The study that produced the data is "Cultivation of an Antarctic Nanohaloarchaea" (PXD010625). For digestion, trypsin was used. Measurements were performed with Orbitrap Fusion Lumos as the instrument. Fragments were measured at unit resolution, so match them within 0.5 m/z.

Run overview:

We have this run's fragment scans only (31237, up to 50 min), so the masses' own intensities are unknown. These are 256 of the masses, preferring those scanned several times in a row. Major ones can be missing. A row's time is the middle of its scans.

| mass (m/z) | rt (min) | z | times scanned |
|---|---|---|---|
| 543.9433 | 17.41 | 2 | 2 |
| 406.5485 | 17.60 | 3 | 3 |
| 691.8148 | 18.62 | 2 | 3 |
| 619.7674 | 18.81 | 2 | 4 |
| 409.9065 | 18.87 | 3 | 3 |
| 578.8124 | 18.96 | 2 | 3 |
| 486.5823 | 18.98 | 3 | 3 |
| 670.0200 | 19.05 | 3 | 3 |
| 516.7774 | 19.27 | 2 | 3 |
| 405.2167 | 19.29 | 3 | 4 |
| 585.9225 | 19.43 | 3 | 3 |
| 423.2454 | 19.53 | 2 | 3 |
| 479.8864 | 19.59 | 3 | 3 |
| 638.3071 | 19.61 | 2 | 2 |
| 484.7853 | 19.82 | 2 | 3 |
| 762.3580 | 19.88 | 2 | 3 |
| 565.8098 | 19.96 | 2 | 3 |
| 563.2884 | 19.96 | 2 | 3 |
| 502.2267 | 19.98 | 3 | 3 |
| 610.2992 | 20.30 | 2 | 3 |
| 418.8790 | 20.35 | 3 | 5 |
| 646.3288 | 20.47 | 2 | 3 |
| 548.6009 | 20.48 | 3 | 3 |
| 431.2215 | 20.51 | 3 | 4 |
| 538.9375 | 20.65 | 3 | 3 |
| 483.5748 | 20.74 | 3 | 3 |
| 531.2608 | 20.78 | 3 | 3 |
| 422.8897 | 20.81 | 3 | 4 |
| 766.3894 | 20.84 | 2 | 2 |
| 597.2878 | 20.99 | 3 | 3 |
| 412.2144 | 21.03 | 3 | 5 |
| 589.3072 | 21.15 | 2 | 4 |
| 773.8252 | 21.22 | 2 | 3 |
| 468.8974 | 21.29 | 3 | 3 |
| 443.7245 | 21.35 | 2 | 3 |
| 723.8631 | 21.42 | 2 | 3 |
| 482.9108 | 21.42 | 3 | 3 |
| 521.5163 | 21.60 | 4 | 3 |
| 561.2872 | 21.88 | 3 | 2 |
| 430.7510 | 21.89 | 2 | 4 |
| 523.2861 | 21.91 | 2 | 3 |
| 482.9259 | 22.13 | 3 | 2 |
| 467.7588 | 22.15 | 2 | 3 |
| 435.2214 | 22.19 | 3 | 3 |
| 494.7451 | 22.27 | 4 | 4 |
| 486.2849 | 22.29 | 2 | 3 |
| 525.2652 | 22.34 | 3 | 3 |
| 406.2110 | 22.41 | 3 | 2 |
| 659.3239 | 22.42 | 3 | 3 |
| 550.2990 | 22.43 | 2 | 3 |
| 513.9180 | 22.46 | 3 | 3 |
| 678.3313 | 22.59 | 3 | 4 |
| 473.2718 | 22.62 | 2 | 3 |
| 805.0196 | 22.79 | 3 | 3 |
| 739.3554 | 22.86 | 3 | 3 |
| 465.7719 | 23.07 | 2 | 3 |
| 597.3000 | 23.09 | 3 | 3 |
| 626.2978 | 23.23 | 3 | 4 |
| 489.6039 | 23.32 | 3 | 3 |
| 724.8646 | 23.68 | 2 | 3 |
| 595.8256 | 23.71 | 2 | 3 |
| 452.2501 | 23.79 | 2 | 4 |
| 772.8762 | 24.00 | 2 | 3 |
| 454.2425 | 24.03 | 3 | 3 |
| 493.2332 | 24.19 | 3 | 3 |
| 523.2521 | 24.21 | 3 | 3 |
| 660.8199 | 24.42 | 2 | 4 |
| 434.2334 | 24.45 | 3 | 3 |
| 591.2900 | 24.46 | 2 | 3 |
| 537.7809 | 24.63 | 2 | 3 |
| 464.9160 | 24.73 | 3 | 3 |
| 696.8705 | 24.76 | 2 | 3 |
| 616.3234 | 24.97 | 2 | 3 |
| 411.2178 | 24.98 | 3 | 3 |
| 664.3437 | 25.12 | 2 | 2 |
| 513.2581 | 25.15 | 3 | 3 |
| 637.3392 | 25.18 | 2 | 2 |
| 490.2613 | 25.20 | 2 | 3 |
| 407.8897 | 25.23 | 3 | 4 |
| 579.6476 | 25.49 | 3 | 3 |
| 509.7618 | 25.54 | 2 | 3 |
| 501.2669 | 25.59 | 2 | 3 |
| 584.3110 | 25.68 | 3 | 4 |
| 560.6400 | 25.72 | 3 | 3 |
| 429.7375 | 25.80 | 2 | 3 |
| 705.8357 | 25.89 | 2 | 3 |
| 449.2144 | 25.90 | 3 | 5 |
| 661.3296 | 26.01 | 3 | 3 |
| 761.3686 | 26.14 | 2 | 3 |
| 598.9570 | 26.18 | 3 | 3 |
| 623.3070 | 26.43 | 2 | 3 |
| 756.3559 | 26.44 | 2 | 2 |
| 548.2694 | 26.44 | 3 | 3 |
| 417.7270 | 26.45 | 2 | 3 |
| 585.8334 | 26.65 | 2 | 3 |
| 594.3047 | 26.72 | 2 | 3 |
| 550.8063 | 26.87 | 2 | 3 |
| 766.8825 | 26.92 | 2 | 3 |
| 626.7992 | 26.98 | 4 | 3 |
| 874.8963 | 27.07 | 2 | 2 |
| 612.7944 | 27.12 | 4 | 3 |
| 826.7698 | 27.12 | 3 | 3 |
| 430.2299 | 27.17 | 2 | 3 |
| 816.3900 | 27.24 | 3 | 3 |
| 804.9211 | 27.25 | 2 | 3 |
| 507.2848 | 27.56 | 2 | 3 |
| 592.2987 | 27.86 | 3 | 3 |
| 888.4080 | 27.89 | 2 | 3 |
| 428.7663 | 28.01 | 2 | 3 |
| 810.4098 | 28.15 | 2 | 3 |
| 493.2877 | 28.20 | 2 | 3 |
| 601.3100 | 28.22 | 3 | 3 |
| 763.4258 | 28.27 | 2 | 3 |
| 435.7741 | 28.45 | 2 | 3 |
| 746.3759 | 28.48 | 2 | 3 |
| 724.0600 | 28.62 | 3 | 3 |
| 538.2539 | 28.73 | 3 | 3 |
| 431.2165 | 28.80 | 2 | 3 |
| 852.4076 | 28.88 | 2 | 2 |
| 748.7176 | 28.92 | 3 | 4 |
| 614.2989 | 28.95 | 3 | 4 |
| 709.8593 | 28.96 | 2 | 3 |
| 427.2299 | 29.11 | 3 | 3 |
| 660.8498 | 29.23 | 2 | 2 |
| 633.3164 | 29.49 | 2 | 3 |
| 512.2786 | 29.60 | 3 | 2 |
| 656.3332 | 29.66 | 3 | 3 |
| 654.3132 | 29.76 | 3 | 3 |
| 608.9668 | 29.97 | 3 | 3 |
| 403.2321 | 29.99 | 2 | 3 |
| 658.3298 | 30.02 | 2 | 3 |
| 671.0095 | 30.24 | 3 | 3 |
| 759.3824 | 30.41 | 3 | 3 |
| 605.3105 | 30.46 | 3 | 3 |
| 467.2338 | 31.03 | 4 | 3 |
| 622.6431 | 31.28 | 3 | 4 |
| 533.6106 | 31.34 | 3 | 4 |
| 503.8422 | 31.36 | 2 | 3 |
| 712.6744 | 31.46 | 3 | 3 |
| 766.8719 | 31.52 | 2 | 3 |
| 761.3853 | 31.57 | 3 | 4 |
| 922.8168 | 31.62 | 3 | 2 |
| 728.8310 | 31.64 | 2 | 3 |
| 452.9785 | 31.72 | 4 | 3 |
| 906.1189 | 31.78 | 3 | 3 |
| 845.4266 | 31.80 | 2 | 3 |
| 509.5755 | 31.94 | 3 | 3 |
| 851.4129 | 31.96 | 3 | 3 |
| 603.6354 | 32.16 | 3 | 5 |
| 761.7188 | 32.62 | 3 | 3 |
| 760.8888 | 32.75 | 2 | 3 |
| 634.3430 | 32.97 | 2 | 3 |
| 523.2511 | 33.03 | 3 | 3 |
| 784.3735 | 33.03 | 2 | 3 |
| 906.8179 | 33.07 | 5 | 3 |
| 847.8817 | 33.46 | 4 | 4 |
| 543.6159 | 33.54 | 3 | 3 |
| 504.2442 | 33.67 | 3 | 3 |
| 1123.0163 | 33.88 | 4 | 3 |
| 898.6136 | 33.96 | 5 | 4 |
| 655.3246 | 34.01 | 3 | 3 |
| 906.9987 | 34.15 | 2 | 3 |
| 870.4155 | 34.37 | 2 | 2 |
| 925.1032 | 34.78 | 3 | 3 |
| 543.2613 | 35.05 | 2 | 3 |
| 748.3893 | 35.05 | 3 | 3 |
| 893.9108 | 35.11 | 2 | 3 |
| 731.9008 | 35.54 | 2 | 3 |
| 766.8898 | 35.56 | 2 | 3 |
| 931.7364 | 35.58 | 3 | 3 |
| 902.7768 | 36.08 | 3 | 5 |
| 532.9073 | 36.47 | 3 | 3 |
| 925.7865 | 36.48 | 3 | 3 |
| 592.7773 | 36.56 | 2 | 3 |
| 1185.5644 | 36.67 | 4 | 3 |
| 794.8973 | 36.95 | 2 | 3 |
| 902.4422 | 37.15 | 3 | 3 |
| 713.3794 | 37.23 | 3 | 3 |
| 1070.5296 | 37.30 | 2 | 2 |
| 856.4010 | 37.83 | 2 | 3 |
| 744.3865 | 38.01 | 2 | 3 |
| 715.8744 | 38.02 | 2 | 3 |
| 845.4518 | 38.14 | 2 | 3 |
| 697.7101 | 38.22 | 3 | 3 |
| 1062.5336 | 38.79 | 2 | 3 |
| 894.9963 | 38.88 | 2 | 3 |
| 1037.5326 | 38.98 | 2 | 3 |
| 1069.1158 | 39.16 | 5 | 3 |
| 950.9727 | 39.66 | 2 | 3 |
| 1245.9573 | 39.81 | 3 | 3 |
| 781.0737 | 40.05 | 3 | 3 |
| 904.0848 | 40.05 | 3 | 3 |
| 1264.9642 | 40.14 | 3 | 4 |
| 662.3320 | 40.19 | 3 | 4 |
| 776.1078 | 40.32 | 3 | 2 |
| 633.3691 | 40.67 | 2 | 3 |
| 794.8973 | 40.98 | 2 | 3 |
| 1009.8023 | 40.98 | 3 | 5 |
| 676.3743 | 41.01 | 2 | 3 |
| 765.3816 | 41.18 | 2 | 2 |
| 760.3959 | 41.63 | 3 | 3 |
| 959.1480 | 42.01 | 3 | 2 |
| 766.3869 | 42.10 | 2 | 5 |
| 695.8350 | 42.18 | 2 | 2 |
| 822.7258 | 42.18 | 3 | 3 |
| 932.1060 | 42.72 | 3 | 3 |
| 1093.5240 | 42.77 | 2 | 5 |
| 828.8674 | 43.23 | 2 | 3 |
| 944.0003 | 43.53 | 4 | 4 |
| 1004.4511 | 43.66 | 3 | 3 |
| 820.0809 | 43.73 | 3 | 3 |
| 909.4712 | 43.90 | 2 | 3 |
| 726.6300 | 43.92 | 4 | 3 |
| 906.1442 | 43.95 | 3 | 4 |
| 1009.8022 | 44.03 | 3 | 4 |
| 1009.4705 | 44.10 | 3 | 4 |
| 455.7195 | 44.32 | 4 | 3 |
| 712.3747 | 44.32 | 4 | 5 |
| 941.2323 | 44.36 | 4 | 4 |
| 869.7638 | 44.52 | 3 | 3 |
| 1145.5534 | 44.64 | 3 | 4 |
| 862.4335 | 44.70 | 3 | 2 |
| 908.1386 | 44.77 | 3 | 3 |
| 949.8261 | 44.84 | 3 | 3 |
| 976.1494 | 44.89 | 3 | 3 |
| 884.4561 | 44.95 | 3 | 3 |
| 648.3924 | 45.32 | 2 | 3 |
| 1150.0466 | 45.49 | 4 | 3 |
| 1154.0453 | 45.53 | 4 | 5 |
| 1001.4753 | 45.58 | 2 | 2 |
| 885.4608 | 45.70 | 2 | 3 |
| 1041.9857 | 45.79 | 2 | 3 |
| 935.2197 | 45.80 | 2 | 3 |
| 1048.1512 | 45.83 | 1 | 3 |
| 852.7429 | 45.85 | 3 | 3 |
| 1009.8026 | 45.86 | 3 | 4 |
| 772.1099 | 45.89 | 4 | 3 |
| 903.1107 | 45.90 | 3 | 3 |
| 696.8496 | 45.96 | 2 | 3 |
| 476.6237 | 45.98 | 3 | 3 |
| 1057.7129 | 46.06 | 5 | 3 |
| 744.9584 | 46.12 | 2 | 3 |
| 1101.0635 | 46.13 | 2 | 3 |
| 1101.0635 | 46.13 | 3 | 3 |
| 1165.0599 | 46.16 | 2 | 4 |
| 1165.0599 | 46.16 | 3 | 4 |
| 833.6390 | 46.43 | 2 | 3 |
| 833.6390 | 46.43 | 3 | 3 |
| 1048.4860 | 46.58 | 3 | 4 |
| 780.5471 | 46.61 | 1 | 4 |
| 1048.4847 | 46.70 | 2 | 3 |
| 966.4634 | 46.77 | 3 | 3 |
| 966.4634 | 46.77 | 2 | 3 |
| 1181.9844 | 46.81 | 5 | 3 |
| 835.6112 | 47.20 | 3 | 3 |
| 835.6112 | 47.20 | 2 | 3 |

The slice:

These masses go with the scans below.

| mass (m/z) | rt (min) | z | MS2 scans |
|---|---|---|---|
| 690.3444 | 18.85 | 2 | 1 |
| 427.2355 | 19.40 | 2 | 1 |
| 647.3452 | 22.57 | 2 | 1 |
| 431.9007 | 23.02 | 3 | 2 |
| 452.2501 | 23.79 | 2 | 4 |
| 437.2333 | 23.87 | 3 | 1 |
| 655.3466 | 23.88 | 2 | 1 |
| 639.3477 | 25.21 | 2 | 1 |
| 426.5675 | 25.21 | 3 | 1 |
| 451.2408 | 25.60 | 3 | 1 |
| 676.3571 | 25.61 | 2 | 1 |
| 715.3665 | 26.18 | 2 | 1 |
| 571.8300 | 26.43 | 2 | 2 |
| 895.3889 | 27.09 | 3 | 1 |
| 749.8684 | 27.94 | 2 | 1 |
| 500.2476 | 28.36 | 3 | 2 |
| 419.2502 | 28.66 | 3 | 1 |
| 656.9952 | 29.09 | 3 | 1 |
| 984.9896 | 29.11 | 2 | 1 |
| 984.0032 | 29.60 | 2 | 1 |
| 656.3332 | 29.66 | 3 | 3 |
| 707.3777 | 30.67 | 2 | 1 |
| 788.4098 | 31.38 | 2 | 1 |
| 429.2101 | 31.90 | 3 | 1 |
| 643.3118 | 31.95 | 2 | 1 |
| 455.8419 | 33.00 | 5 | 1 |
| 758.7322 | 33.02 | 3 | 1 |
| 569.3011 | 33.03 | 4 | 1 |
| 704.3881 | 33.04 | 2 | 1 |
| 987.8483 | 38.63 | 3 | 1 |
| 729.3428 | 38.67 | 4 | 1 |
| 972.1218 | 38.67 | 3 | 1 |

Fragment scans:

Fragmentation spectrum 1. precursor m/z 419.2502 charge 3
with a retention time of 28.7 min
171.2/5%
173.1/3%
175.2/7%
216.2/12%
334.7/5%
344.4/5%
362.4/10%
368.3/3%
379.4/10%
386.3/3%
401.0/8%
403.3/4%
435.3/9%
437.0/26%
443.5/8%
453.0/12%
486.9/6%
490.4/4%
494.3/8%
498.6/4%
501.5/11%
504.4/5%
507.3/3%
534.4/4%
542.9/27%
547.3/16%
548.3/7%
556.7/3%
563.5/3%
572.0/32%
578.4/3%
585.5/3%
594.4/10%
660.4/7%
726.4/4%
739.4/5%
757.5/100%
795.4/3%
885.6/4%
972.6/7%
What each peak is:
175.2  y1
403.3  y3
490.4  y4
547.3  y5
660.4  y6
757.5  y7
379.4  y7++
885.6  y8
443.5  y8++
972.6  y9
486.9  y9++
572.0  y11++
171.2  b2
386.3  y3-NH3
739.4  y7-H2O
534.4  y10-H2O++
578.4  b6-H2O
548.3  y5 isotope
Candidate: LGLSKPLGSIDR (prob. 99%)

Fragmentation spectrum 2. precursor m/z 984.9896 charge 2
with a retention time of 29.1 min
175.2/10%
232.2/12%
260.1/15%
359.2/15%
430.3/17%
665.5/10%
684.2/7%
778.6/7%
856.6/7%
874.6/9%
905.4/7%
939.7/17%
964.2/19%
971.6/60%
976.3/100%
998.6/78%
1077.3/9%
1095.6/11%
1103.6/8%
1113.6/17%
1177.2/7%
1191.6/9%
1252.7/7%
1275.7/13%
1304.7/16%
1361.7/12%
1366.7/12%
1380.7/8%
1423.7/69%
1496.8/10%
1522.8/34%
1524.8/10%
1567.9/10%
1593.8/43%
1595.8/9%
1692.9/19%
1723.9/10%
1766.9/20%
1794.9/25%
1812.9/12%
What each peak is:
175.2  y1
665.5  y6
778.6  y7
998.6  y9
1113.6  y10
905.4  y17++
260.1  b2
359.2  b3
430.3  b4
856.6  b8
971.6  b9
1191.6  b11
1304.7  b12
1361.7  b13
1524.8  b14
1595.8  b15
1723.9  b16
1794.9  b17
1095.6  y10-H2O
1252.7  y11-NH3
1366.7  y12-NH3
1423.7  y13-NH3
1522.8  y14-NH3
1593.8  y15-NH3
1692.9  y16-NH3
232.2  a2
1496.8  a14
1567.9  a15
1766.9  a17
976.3  prec-H2O++
Candidate: C[+57.0215]VVAVGNRDGYLGYAQAR (prob. 99%)

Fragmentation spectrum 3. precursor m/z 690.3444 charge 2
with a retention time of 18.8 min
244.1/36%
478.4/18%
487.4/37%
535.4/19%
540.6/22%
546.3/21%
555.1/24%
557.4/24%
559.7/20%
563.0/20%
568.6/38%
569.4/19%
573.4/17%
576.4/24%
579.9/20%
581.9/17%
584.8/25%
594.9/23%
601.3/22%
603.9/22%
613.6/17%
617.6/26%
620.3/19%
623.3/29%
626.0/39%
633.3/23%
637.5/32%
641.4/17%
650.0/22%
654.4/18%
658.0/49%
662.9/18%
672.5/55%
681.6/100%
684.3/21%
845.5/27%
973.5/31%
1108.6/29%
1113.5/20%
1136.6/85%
What each peak is:
244.1  y2
535.4  y4
672.5  y5
1113.5  y9
557.4  y9++
626.0  y10++
845.5  b7
973.5  b8
487.4  b8++
1136.6  b9
654.4  y5-H2O
1108.6  a9
681.6  prec-H2O++
Candidate: EHADRVHQYPK (prob. 99%)

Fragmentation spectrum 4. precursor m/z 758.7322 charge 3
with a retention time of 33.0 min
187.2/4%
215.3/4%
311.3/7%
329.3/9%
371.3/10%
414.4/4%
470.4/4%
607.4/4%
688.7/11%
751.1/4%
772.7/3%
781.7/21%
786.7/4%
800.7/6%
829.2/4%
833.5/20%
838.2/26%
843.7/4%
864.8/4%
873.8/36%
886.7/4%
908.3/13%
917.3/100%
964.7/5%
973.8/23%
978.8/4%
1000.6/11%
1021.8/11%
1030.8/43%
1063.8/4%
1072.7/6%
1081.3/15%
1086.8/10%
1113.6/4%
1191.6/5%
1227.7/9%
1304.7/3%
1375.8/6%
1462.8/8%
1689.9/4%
What each peak is:
371.3  y3
470.4  y4
607.4  y5
833.5  y7
1191.6  y10
1304.7  y11
1375.8  y12
688.7  y12++
781.7  y14++
838.2  y15++
873.8  y16++
917.3  y17++
973.8  y18++
1030.8  y19++
1081.3  y20++
215.3  b2
329.3  b3
772.7  y14-H2O++
829.2  y15-H2O++
864.8  y16-H2O++
908.3  y17-H2O++
964.7  y18-H2O++
311.3  b3-H2O
187.2  a2
414.4  a4
Candidate: LTNLSAIADALSRDPEHVHSK (prob. 99%)

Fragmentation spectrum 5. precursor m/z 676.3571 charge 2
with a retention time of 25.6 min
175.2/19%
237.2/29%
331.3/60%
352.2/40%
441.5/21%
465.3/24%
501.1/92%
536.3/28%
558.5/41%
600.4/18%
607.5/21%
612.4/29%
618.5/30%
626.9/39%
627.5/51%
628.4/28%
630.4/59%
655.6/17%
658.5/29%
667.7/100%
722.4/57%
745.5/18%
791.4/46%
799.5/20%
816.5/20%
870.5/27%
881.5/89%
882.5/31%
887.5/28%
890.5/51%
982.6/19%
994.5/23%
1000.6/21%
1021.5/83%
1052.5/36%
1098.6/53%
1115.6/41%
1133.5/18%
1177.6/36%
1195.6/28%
What each peak is:
175.2  y1
331.3  y2
630.4  y5
745.5  y6
816.5  y7
887.5  y8
1000.6  y9
501.1  y9++
1115.6  y10
558.5  y10++
626.9  y11++
237.2  b2
352.2  b3
465.3  b4
536.3  b5
607.5  b6
722.4  b7
1021.5  b10
1177.6  b11
612.4  y5-H2O
799.5  y7-NH3
870.5  y8-NH3
982.6  y9-H2O
667.7  prec-H2O++
Candidate: VHDIAADLADRR (prob. 99%)

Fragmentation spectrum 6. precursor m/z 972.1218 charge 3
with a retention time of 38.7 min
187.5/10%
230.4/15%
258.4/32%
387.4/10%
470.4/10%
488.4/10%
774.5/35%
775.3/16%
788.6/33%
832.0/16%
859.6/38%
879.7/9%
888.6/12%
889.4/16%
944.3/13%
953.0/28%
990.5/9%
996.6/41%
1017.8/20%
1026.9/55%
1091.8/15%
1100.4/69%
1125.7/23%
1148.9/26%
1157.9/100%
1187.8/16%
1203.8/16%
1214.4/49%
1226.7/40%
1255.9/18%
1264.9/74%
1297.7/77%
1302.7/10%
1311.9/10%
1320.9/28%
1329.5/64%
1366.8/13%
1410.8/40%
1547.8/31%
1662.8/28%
What each peak is:
788.6  y8
859.6  y9
996.6  y10
1125.7  y11
1226.7  y12
1297.7  y13
1410.8  y14
1547.8  y15
774.5  y15++
1662.8  y16
832.0  y16++
888.6  y17++
953.0  y18++
1026.9  y19++
1100.4  y20++
1157.9  y21++
1214.4  y22++
1264.9  y23++
1329.5  y24++
387.4  b3
488.4  b4
879.7  y17-H2O++
1017.8  y19-H2O++
1255.9  y23-H2O++
230.4  a2
Candidate: AWETLDFFEIDHLATEHAGNLSGGQR (prob. 90%)

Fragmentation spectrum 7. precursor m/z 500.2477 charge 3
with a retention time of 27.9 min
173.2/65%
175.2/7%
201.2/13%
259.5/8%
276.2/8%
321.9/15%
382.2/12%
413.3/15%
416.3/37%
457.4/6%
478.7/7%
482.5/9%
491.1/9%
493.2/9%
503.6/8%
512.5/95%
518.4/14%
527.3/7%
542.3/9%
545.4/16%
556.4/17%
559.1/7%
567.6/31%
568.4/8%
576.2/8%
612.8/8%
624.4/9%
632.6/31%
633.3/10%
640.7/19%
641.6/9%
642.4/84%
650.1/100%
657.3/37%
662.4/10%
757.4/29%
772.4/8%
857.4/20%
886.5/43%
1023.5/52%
What each peak is:
175.2  y1
416.3  y4
545.4  y5
642.4  y6
321.9  y6++
757.4  y7
886.5  y8
1023.5  y9
512.5  y9++
576.2  y10++
650.1  y11++
201.2  b2
857.4  b7
542.3  b9++
527.3  y5-H2O
624.4  y6-H2O
173.2  a2
Candidate: SIFQHEDPEGIAR (prob. 99%)

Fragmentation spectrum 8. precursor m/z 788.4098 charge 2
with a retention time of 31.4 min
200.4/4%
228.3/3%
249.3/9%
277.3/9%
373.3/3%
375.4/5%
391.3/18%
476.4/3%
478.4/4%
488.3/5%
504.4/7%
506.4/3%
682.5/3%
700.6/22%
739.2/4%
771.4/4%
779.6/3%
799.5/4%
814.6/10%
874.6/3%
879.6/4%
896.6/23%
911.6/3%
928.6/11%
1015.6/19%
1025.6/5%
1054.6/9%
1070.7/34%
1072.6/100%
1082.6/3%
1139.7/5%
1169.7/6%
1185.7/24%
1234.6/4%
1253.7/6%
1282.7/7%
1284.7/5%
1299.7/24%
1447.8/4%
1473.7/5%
What each peak is:
375.4  y3
700.6  y6
814.6  y7
928.6  y8
1015.6  y9
1072.6  y10
1185.7  y11
1299.7  y12
277.3  b2
391.3  b3
682.5  y6-H2O
911.6  y8-NH3
1282.7  y12-NH3
373.3  b3-H2O
249.3  a2
476.4  a4
1054.6  y10-H2O or b10-H2O
779.6  prec-H2O++
Candidate: LYNIGSNNPVELSR (prob. 99%)

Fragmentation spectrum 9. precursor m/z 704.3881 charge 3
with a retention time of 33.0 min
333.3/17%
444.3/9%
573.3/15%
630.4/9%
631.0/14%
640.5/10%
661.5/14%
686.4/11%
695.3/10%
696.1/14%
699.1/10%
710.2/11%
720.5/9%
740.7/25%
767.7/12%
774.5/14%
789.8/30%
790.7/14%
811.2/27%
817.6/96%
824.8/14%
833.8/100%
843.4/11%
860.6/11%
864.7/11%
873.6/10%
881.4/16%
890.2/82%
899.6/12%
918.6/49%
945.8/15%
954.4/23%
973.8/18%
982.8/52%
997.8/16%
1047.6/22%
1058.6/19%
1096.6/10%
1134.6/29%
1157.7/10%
What each peak is: none made
Candidate: no confident match

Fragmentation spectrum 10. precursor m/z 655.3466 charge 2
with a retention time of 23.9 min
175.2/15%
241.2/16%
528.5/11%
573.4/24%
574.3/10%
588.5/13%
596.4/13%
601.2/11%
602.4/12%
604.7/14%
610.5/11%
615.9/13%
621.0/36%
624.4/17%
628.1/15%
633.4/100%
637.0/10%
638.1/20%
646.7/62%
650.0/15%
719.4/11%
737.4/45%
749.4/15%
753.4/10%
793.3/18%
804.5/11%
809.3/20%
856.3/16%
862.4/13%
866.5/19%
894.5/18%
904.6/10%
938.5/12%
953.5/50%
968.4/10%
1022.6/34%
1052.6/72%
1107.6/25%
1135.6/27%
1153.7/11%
What each peak is:
175.2  y1
574.3  y5
737.4  y6
866.5  y7
953.5  y8
1052.6  y9
573.4  b5
793.3  b7
894.5  b8
1022.6  b9
1135.6  b10
241.2  b2-NH3
1107.6  a10
719.4  y6-H2O or b6-NH3
646.7  prec-H2O++
Candidate: TRVSEYGTQLR (prob. 99%)

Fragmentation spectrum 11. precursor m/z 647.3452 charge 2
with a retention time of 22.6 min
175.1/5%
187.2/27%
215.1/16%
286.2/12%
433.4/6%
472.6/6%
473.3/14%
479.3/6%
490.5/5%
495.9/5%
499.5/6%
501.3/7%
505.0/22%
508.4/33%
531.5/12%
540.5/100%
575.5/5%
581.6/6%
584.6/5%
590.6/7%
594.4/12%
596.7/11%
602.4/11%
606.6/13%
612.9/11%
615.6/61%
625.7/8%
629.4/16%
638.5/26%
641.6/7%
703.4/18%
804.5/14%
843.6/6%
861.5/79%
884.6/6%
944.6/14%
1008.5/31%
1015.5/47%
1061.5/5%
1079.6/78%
What each peak is:
175.1  y1
473.3  y4
602.4  y5
703.4  y6
804.5  y7
861.5  y8
1008.5  y9
505.0  y9++
1079.6  y10
540.5  y10++
215.1  b2
286.2  b3
433.4  b4
843.6  y8-H2O
495.9  y9-H2O++
1061.5  y10-H2O
531.5  y10-H2O++
187.2  a2
638.5  prec-H2O++
Candidate: TIAM[+15.9949]GTTEGLKR (prob. 99%)

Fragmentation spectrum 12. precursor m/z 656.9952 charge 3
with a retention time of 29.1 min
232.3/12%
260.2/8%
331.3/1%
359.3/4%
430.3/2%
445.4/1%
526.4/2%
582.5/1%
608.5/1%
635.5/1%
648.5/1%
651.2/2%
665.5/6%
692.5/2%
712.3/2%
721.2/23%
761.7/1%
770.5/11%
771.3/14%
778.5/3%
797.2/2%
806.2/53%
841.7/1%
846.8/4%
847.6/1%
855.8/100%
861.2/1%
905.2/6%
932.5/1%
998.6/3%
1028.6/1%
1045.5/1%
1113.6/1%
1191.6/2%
Same neutral mass as scan 2, at another charge and at about the same time. Shared peaks include that scan's b2, b3, b4, y6, y7, y9, y10 and y17++.
What each peak is:
445.4  y4
665.5  y6
778.5  y7
998.6  y9
1113.6  y10
721.2  y13++
770.5  y14++
806.2  y15++
855.8  y16++
905.2  y17++
260.2  b2
359.3  b3
430.3  b4
1028.6  b10
797.2  y15-H2O++
846.8  y16-H2O++
232.3  a2
651.2  prec-H2O+++
Candidate: C[+57.0215]VVAVGNRDGYLGYAQAR (prob. 99%)

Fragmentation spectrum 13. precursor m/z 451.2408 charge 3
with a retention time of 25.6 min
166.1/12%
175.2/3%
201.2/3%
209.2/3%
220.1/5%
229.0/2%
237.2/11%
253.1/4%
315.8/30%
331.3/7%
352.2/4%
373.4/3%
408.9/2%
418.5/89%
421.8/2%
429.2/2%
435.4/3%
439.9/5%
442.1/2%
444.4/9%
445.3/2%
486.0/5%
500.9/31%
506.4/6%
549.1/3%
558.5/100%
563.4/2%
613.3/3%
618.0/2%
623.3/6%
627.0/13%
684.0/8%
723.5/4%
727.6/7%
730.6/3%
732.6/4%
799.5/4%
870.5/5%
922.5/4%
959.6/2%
Same neutral mass as scan 5, at another charge and at about the same time. The peaks in common include that scan's b2, b3, y1, y2, y9++, y10++ and y11++.
What each peak is:
175.2  y1
331.3  y2
166.1  y2++
315.8  y5++
373.4  y6++
408.9  y7++
444.4  y8++
500.9  y9++
558.5  y10++
627.0  y11++
237.2  b2
352.2  b3
613.3  y5-NH3
209.2  a2
418.5  b8++ or y11+++
Candidate: VHDIAADLADRR (prob. 99%)

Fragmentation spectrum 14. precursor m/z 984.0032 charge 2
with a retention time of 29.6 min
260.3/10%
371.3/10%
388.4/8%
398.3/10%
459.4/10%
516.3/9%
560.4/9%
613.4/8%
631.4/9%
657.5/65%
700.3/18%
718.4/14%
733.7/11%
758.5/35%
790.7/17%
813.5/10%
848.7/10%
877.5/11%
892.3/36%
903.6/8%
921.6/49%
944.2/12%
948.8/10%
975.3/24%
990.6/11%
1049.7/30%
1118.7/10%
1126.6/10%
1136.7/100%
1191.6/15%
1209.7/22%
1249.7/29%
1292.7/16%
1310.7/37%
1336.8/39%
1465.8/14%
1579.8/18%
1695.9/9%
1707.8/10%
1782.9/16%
What each peak is:
260.3  y2
388.4  y3
459.4  y4
560.4  y5
657.5  y6
758.5  y7
921.6  y8
1049.7  y9
1136.7  y10
1249.7  y11
1336.8  y12
1465.8  y13
733.7  y13++
1695.9  y15
848.7  y15++
1782.9  y16
892.3  y16++
948.8  y17++
631.4  b6
718.4  b7
1209.7  b11
1310.7  b12
1579.8  b15
1707.8  b16
371.3  y3-NH3
903.6  y8-H2O
1118.7  y10-H2O
613.4  b6-H2O
700.3  b7-H2O
813.5  b8-H2O
1191.6  b11-H2O
1292.7  b12-H2O
790.7  b15++ or y14++
975.3  prec-H2O++
Candidate: ALSDDESISKYTPTAQLK (prob. 99%)

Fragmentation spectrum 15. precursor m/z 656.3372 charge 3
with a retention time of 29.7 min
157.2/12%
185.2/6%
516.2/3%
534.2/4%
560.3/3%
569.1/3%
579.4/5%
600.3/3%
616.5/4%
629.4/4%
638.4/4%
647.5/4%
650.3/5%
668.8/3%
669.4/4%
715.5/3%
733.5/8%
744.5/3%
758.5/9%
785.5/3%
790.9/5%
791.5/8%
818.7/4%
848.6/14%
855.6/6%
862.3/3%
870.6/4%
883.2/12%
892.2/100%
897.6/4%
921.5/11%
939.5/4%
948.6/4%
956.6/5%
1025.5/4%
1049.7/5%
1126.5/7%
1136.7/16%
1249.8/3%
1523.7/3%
Same neutral mass as scan 14, in a different charge state and at about the same time. Recurring here: that scan's y8, y9, y10, y11, y13++, y15++, y16++ and y17++.
What each peak is:
758.5  y7
921.5  y8
1049.7  y9
1136.7  y10
569.1  y10++
1249.8  y11
733.5  y13++
848.6  y15++
892.2  y16++
948.6  y17++
185.2  b2
616.5  y11-H2O++
883.2  y16-H2O++
939.5  y17-H2O++
157.2  a2
Candidate: ALSDDESISKYTPTAQLK (prob. 99%)

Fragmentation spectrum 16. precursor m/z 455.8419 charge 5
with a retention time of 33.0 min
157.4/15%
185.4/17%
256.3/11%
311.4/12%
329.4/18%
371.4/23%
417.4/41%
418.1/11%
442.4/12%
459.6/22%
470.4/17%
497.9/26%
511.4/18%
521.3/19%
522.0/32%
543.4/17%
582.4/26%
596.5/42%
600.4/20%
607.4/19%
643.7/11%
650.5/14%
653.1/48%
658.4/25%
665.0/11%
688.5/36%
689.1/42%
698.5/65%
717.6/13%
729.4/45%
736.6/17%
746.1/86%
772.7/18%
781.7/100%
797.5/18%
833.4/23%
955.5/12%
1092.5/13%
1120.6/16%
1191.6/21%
What each peak is:
371.4  y3
470.4  y4
607.4  y5
833.4  y7
417.4  y7++
1191.6  y10
596.5  y10++
653.1  y11++
688.5  y12++
459.6  y12+++
746.1  y13++
497.9  y13+++
781.7  y14++
521.3  y14+++
329.4  b3
442.4  b4
600.4  b6
772.7  y14-H2O++
511.4  b5-H2O
582.4  b6-H2O
Candidate: LTNLSAIADALSRDPEHVHSK via the M+1 peak (prob. 99%)

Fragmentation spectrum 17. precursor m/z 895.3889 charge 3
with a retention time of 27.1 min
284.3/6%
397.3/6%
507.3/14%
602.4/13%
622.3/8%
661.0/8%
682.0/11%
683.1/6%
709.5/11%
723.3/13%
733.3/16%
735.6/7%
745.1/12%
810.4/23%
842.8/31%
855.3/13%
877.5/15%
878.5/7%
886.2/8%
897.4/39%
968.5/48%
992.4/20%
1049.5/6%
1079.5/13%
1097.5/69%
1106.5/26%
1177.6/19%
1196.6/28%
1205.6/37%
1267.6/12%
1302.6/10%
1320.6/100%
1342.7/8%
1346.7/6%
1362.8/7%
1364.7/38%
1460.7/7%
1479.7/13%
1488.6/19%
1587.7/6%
What each peak is:
507.3  y5
622.3  y6
723.3  y7
810.4  y8
897.4  y9
968.5  y10
1097.5  y11
1196.6  y12
1267.6  y13
1364.7  y14
1479.7  y15
602.4  b6
733.3  b7
877.5  b9
992.4  b10
1049.5  b11
1106.5  b12
1205.6  b13
1320.6  b14
661.0  b14++
709.5  b15++
1488.6  b16
745.1  b16++
1587.7  b17
1079.5  y11-H2O
1346.7  y14-H2O
1302.6  b14-H2O
1177.6  a13
1460.7  a16
878.5  b9 isotope
Candidate: RGDAAMMGSDGGVDPAVEASSTDTSGSR (prob. 99%)

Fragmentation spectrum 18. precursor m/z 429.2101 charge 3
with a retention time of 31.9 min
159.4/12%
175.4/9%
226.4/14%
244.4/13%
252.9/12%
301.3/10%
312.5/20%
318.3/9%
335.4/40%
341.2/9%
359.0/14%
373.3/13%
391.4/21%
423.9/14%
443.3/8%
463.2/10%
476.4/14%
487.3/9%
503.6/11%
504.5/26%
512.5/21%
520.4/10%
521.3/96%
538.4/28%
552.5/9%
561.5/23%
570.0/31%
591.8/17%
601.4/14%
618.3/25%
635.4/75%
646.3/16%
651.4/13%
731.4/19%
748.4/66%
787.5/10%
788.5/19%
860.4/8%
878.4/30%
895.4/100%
What each peak is:
335.4  y2
521.3  y3
635.4  y4
748.4  y5
895.4  y6
512.5  y7++
570.0  y8++
391.4  b3
538.4  b4
651.4  b5
476.4  b7++
618.3  y4-NH3
731.4  y5-NH3
878.4  y6-NH3
373.3  b3-H2O
318.3  y4++ or y2-NH3
Candidate: FDKFLNWC[+57.0215]R (prob. 99%)

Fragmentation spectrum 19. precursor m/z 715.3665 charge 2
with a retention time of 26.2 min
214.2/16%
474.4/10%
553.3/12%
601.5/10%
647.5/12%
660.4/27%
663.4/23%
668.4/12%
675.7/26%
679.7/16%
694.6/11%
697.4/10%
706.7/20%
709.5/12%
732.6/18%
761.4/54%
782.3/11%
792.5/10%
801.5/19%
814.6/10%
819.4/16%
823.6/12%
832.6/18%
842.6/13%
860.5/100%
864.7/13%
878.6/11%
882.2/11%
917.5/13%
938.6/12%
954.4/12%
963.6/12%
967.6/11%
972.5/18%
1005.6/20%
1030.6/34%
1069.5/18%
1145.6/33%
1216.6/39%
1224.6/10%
What each peak is:
474.4  y5
660.4  y7
761.4  y8
860.5  y9
1030.6  y11
1145.6  y12
1216.6  y13
214.2  b2
553.3  b6-NH3
706.7  prec-H2O++
Candidate: VNADGIVTGEAAGQK (prob. 99%)

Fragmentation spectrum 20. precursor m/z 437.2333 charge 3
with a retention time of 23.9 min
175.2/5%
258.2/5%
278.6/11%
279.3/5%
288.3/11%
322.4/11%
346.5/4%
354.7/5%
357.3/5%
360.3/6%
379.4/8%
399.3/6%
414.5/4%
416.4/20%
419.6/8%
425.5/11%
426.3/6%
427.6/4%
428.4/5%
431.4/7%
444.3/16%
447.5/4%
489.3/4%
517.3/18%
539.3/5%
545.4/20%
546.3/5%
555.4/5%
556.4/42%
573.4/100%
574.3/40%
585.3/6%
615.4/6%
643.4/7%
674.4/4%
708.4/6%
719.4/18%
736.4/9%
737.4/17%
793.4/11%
The same neutral mass as scan 10, in a different charge state and at about the same time. Recurring here: scan 10's b5, b7, y1 and y6.
What each peak is:
175.2  y1
288.3  y2
416.4  y3
517.3  y4
737.4  y6
258.2  b2
357.3  b3
444.3  b4
573.4  b5
736.4  b6
793.4  b7
399.3  y3-NH3
555.4  b5-H2O
545.4  a5
719.4  y6-H2O or b6-NH3
Candidate: TRVSEYGTQLR (prob. 99%)

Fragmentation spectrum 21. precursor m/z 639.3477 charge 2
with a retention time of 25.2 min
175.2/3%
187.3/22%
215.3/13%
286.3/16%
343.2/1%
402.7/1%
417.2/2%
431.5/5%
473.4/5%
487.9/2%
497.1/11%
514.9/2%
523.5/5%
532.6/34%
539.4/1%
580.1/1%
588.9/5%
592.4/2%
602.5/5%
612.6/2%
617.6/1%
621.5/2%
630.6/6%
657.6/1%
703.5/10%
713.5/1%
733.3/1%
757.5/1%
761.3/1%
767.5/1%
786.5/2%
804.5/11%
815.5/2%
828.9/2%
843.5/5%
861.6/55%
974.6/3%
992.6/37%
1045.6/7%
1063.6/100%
Against scan 11, the neutral mass is about 15.99 Da lighter. The peaks in common include that scan's b2, b3, y1, y4, y5, y6, y7 and y8. Shifted by that mass, divided by the ion's charge: scan 11's y9 to 992.6, y9++ to 497.1, y10 to 1063.6, y10++ to 532.6.
What each peak is:
175.2  y1
473.4  y4
602.5  y5
703.5  y6
804.5  y7
861.6  y8
431.5  y8++
992.6  y9
497.1  y9++
1063.6  y10
532.6  y10++
588.9  y11++
215.3  b2
286.3  b3
843.5  y8-H2O
974.6  y9-H2O
1045.6  y10-H2O
523.5  y10-H2O++
187.3  a2
630.6  prec-H2O++
Candidate: TIAMGTTEGLKR (prob. 99%)

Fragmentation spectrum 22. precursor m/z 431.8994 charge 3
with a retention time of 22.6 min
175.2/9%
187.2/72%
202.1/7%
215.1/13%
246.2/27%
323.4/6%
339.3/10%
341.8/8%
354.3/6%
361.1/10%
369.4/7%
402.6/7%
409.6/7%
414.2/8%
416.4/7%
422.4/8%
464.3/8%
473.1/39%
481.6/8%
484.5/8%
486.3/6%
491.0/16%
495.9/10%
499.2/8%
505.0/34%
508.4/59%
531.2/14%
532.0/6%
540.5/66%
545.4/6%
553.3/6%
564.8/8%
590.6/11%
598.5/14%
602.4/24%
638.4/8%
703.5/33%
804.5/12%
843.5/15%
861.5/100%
Same neutral mass as scan 11, at another charge and at about the same time. The peaks in common include scan 11's b2, y1, y5, y6, y7, y8, y9++ and y10++.
What each peak is:
175.2  y1
416.4  y3
602.4  y5
703.5  y6
804.5  y7
861.5  y8
505.0  y9++
540.5  y10++
215.1  b2
843.5  y8-H2O
422.4  y8-H2O++
187.2  a2
Candidate: TIAM[+15.9949]GTTEGLKR (prob. 99%)

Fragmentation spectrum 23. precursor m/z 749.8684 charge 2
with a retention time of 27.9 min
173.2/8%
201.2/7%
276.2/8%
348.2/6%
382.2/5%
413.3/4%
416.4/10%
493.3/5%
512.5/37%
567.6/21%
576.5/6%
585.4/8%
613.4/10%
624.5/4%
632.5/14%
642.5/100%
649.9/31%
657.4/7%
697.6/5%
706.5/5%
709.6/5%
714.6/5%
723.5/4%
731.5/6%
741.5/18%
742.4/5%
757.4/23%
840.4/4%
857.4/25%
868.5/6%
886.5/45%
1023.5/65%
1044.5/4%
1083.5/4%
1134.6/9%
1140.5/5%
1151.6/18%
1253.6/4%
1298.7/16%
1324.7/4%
The same neutral mass as scan 7, in a different charge state and at about the same time. Recurring here: scan 7's y4, y6, y7, y8, y9, y9++, y10++ and y11++.
What each peak is:
416.4  y4
642.5  y6
757.4  y7
886.5  y8
1023.5  y9
512.5  y9++
1151.6  y10
576.5  y10++
1298.7  y11
649.9  y11++
706.5  y12++
201.2  b2
348.2  b3
613.4  b5
742.4  b6
857.4  b7
1083.5  b9
1140.5  b10
1253.6  b11
1324.7  b12
624.5  y6-H2O
868.5  y8-H2O
1134.6  y10-NH3
840.4  b7-NH3
173.2  a2
585.4  a5
Candidate: SIFQHEDPEGIAR (prob. 99%)

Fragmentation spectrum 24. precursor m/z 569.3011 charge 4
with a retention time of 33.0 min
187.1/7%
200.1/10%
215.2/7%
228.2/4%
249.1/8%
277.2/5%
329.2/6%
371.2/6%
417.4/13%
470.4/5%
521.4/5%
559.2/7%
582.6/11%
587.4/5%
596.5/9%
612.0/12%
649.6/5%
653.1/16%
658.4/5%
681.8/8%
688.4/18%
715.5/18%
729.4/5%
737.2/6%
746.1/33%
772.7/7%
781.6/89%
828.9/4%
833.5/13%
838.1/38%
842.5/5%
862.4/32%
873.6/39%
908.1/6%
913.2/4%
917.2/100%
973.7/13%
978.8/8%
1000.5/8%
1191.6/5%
The same neutral mass as scan 4, at another charge and at about the same time. The peaks in common include scan 4's y7, y10, y12++, y14++, y15++, y16++, y17++ and y18++.
What each peak is:
371.2  y3
470.4  y4
833.5  y7
417.4  y7++
1191.6  y10
596.5  y10++
653.1  y11++
688.4  y12++
746.1  y13++
781.6  y14++
521.4  y14+++
838.1  y15++
559.2  y15+++
873.6  y16++
917.2  y17++
612.0  y17+++
973.7  y18++
649.6  y18+++
215.2  b2
329.2  b3
587.4  y10-H2O++
828.9  y15-H2O++
908.1  y17-H2O++
187.1  a2
582.6  y16+++ or b6-H2O
715.5  y20-H2O+++ or y20-NH3+++
Candidate: LTNLSAIADALSRDPEHVHSK (prob. 99%)

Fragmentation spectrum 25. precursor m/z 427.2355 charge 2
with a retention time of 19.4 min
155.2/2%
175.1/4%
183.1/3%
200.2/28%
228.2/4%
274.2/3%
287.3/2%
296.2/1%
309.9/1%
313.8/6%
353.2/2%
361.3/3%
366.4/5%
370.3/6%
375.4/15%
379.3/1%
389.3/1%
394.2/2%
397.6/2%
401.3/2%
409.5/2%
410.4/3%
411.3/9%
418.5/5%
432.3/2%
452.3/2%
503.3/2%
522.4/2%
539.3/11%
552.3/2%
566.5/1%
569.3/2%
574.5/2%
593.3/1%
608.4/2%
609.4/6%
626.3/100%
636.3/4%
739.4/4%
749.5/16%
What each peak is:
175.1  y1
274.2  y2
411.3  y3
539.3  y4
626.3  y5
313.8  y5++
739.4  y6
370.3  y6++
228.2  b2
609.4  y5-NH3
200.2  a2
Candidate: NISQHVR (prob. 98%)

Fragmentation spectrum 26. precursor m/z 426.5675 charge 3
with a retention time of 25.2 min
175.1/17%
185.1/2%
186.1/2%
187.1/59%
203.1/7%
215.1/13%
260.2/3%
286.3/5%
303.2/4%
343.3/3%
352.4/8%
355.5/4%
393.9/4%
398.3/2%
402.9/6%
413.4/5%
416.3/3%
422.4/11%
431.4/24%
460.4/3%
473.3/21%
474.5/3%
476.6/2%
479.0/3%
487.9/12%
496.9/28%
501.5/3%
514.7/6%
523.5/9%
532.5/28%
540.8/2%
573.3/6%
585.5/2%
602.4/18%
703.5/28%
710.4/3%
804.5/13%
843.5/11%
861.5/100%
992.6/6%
The same neutral mass as scan 21, at another charge and at about the same time. Recurring here: scan 21's y5, y6, y7, y8, y8++, y9, y9++ and y10++.
What each peak is:
175.1  y1
303.2  y2
416.3  y3
473.3  y4
602.4  y5
703.5  y6
352.4  y6++
804.5  y7
402.9  y7++
861.5  y8
431.4  y8++
992.6  y9
496.9  y9++
532.5  y10++
215.1  b2
398.3  y3-H2O
585.5  y5-NH3
343.3  y6-H2O++
393.9  y7-H2O++
843.5  y8-H2O
422.4  y8-H2O++
487.9  y9-H2O++
523.5  y10-H2O++
187.1  a2
474.5  y4 isotope
Candidate: TIAMGTTEGLKR (prob. 99%)

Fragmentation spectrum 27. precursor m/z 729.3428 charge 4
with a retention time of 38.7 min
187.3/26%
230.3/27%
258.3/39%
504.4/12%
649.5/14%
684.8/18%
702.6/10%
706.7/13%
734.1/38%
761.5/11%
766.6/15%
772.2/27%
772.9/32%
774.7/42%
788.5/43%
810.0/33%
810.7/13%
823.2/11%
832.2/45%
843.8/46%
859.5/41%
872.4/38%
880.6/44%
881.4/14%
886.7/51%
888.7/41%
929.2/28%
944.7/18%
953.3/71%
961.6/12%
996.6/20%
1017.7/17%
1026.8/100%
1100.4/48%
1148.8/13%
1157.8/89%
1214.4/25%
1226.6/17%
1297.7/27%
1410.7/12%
Same neutral mass as scan 6, in a different charge state and at about the same time. Recurring here: scan 6's y15++, y16++, y17++, y18++, y19++, y20++, y21++ and y22++.
What each peak is:
504.4  y5
788.5  y8
859.5  y9
996.6  y10
1226.6  y12
1297.7  y13
649.5  y13++
1410.7  y14
774.7  y15++
832.2  y16++
888.7  y17++
953.3  y18++
1026.8  y19++
1100.4  y20++
734.1  y20+++
1157.8  y21++
772.2  y21+++
1214.4  y22++
843.8  y23+++
258.3  b2
823.2  y16-H2O++
1017.7  y19-H2O++
230.3  a2
886.7  y24+++ or b15-H2O++
Candidate: AWETLDFFEIDHLATEHAGNLSGGQR (prob. 90%)

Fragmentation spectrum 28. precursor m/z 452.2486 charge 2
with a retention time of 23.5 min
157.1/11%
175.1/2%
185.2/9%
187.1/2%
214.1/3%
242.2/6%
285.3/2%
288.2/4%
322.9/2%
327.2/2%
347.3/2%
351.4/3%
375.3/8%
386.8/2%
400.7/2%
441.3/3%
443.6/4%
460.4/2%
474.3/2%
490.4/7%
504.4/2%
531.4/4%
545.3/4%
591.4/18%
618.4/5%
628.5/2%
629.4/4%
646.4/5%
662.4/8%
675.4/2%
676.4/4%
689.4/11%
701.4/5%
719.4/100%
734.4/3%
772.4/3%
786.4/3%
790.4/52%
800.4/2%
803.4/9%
What each peak is:
175.1  y1
288.2  y2
375.3  y3
490.4  y4
591.4  y5
662.4  y6
719.4  y7
790.4  y8
185.2  b2
242.2  b3
772.4  y8-H2O
214.1  a3
285.3  a4
157.1  y1-H2O or a2
Candidate: LAGATDSIR (prob. 99%)

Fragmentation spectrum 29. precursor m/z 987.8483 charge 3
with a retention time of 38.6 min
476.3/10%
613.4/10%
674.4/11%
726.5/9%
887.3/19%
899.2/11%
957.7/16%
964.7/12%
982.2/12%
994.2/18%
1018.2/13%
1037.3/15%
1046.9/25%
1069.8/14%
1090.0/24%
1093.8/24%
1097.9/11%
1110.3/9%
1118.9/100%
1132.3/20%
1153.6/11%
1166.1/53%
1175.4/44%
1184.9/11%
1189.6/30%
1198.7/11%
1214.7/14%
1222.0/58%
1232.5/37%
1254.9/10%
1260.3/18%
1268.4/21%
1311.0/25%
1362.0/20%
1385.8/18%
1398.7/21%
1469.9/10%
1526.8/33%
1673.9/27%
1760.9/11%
What each peak is:
476.3  y4
674.4  y6
957.7  y9
1214.7  y11
1398.7  y13
1469.9  y14
1526.8  y15
1673.9  y16
887.3  y17++
1018.2  y19++
1046.9  y20++
1090.0  y21++
1118.9  y22++
1175.4  y23++
1232.5  y24++
1311.0  y26++
1362.0  y27++
613.4  b7
726.5  b8
1189.6  b13
1166.1  y23-H2O++
994.2  b21-H2O++
982.2  prec-H2O+++
Candidate: APATSANLGSGFDVFGAALTRPADVVTVEK (prob. 99%)

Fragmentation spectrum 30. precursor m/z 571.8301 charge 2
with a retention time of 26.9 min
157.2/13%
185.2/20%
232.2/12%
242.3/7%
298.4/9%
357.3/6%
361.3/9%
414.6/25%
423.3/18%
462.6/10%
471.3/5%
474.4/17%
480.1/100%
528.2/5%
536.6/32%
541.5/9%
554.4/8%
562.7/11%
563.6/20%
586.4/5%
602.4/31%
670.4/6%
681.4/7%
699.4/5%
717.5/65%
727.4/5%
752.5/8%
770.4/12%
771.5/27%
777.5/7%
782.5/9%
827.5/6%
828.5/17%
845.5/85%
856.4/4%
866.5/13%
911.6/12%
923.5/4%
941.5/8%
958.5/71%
What each peak is:
232.2  y2
361.3  y3
474.4  y4
602.4  y5
717.5  y6
845.5  y7
423.3  y7++
958.5  y8
480.1  y8++
536.6  y9++
185.2  b2
298.4  b3
541.5  b5
782.5  b7
911.6  b8
699.4  y6-H2O
827.5  y7-H2O
828.5  y7-NH3
941.5  y8-NH3
157.2  a2 or y1-H2O
Candidate: ALLQDKLEGR (prob. 99%)

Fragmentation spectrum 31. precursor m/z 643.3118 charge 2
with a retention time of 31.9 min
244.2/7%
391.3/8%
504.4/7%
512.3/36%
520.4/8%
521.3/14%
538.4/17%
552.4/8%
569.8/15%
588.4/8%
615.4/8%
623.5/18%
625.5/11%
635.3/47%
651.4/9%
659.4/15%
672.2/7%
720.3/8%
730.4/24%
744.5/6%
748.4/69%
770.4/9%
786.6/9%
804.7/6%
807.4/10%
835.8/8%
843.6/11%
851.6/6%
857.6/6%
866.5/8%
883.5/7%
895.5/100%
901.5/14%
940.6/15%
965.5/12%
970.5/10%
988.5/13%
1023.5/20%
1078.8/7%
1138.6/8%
Same neutral mass as scan 18, at another charge and at about the same time. Recurring here: that scan's b4, b5, y3, y4, y5, y6, y7++ and y8++.
What each peak is:
521.3  y3
635.3  y4
748.4  y5
895.5  y6
1023.5  y7
512.3  y7++
1138.6  y8
569.8  y8++
391.3  b3
538.4  b4
651.4  b5
730.4  y5-H2O
520.4  b4-H2O
Candidate: FDKFLNWC[+57.0215]R (prob. 99%)

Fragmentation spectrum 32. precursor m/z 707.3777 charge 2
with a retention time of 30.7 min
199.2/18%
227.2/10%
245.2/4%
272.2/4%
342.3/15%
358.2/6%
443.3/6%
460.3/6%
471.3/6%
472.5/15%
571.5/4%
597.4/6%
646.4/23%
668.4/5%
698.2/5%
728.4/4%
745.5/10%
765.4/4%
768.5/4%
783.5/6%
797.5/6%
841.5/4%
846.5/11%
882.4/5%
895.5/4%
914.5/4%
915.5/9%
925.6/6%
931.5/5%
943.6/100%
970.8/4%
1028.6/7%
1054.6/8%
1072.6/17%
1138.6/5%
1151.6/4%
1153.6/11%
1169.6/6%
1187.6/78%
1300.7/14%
What each peak is:
460.3  y4
646.4  y6
745.5  y7
846.5  y8
943.6  y9
472.5  y9++
1072.6  y10
1187.6  y11
1300.7  y12
227.2  b2
342.3  b3
471.3  b4
768.5  b7
1138.6  b11
728.4  y7-NH3
925.6  y9-H2O
1054.6  y10-H2O
1169.6  y11-H2O
199.2  a2
797.5  a8
Candidate: ILDEPTVGEIAEK (prob. 99%)

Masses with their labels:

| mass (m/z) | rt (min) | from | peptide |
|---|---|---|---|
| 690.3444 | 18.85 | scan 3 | EHADRVHQYPK |
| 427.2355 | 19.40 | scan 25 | NISQHVR |
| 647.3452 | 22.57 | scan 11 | TIAM[+15.9949]GTTEGLKR |
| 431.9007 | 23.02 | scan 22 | TIAM[+15.9949]GTTEGLKR |
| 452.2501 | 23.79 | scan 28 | LAGATDSIR |
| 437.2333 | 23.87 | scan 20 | TRVSEYGTQLR |
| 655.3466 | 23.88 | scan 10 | TRVSEYGTQLR |
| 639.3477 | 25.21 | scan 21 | TIAMGTTEGLKR |
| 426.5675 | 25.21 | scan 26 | TIAMGTTEGLKR |
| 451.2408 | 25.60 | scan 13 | VHDIAADLADRR |
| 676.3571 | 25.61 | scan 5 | VHDIAADLADRR |
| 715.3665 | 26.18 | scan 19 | VNADGIVTGEAAGQK |
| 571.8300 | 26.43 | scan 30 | ALLQDKLEGR |
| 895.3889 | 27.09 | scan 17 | RGDAAMMGSDGGVDPAVEASSTDTSGSR |
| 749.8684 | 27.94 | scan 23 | SIFQHEDPEGIAR |
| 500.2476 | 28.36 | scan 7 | SIFQHEDPEGIAR |
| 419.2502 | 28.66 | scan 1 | LGLSKPLGSIDR |
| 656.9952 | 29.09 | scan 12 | C[+57.0215]VVAVGNRDGYLGYAQAR |
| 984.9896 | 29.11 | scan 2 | C[+57.0215]VVAVGNRDGYLGYAQAR |
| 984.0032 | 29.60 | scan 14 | ALSDDESISKYTPTAQLK |
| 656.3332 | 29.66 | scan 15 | ALSDDESISKYTPTAQLK |
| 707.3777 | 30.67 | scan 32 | ILDEPTVGEIAEK |
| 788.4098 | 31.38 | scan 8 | LYNIGSNNPVELSR |
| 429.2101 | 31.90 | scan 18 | FDKFLNWC[+57.0215]R |
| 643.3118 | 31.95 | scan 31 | FDKFLNWC[+57.0215]R |
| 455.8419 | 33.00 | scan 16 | LTNLSAIADALSRDPEHVHSK via the M+1 peak |
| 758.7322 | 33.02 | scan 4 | LTNLSAIADALSRDPEHVHSK |
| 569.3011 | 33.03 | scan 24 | LTNLSAIADALSRDPEHVHSK |
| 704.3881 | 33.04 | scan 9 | unlabelled |
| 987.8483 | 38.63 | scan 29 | APATSANLGSGFDVFGAALTRPADVVTVEK |
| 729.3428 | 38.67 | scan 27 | AWETLDFFEIDHLATEHAGNLSGGQR |
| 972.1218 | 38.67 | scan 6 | AWETLDFFEIDHLATEHAGNLSGGQR |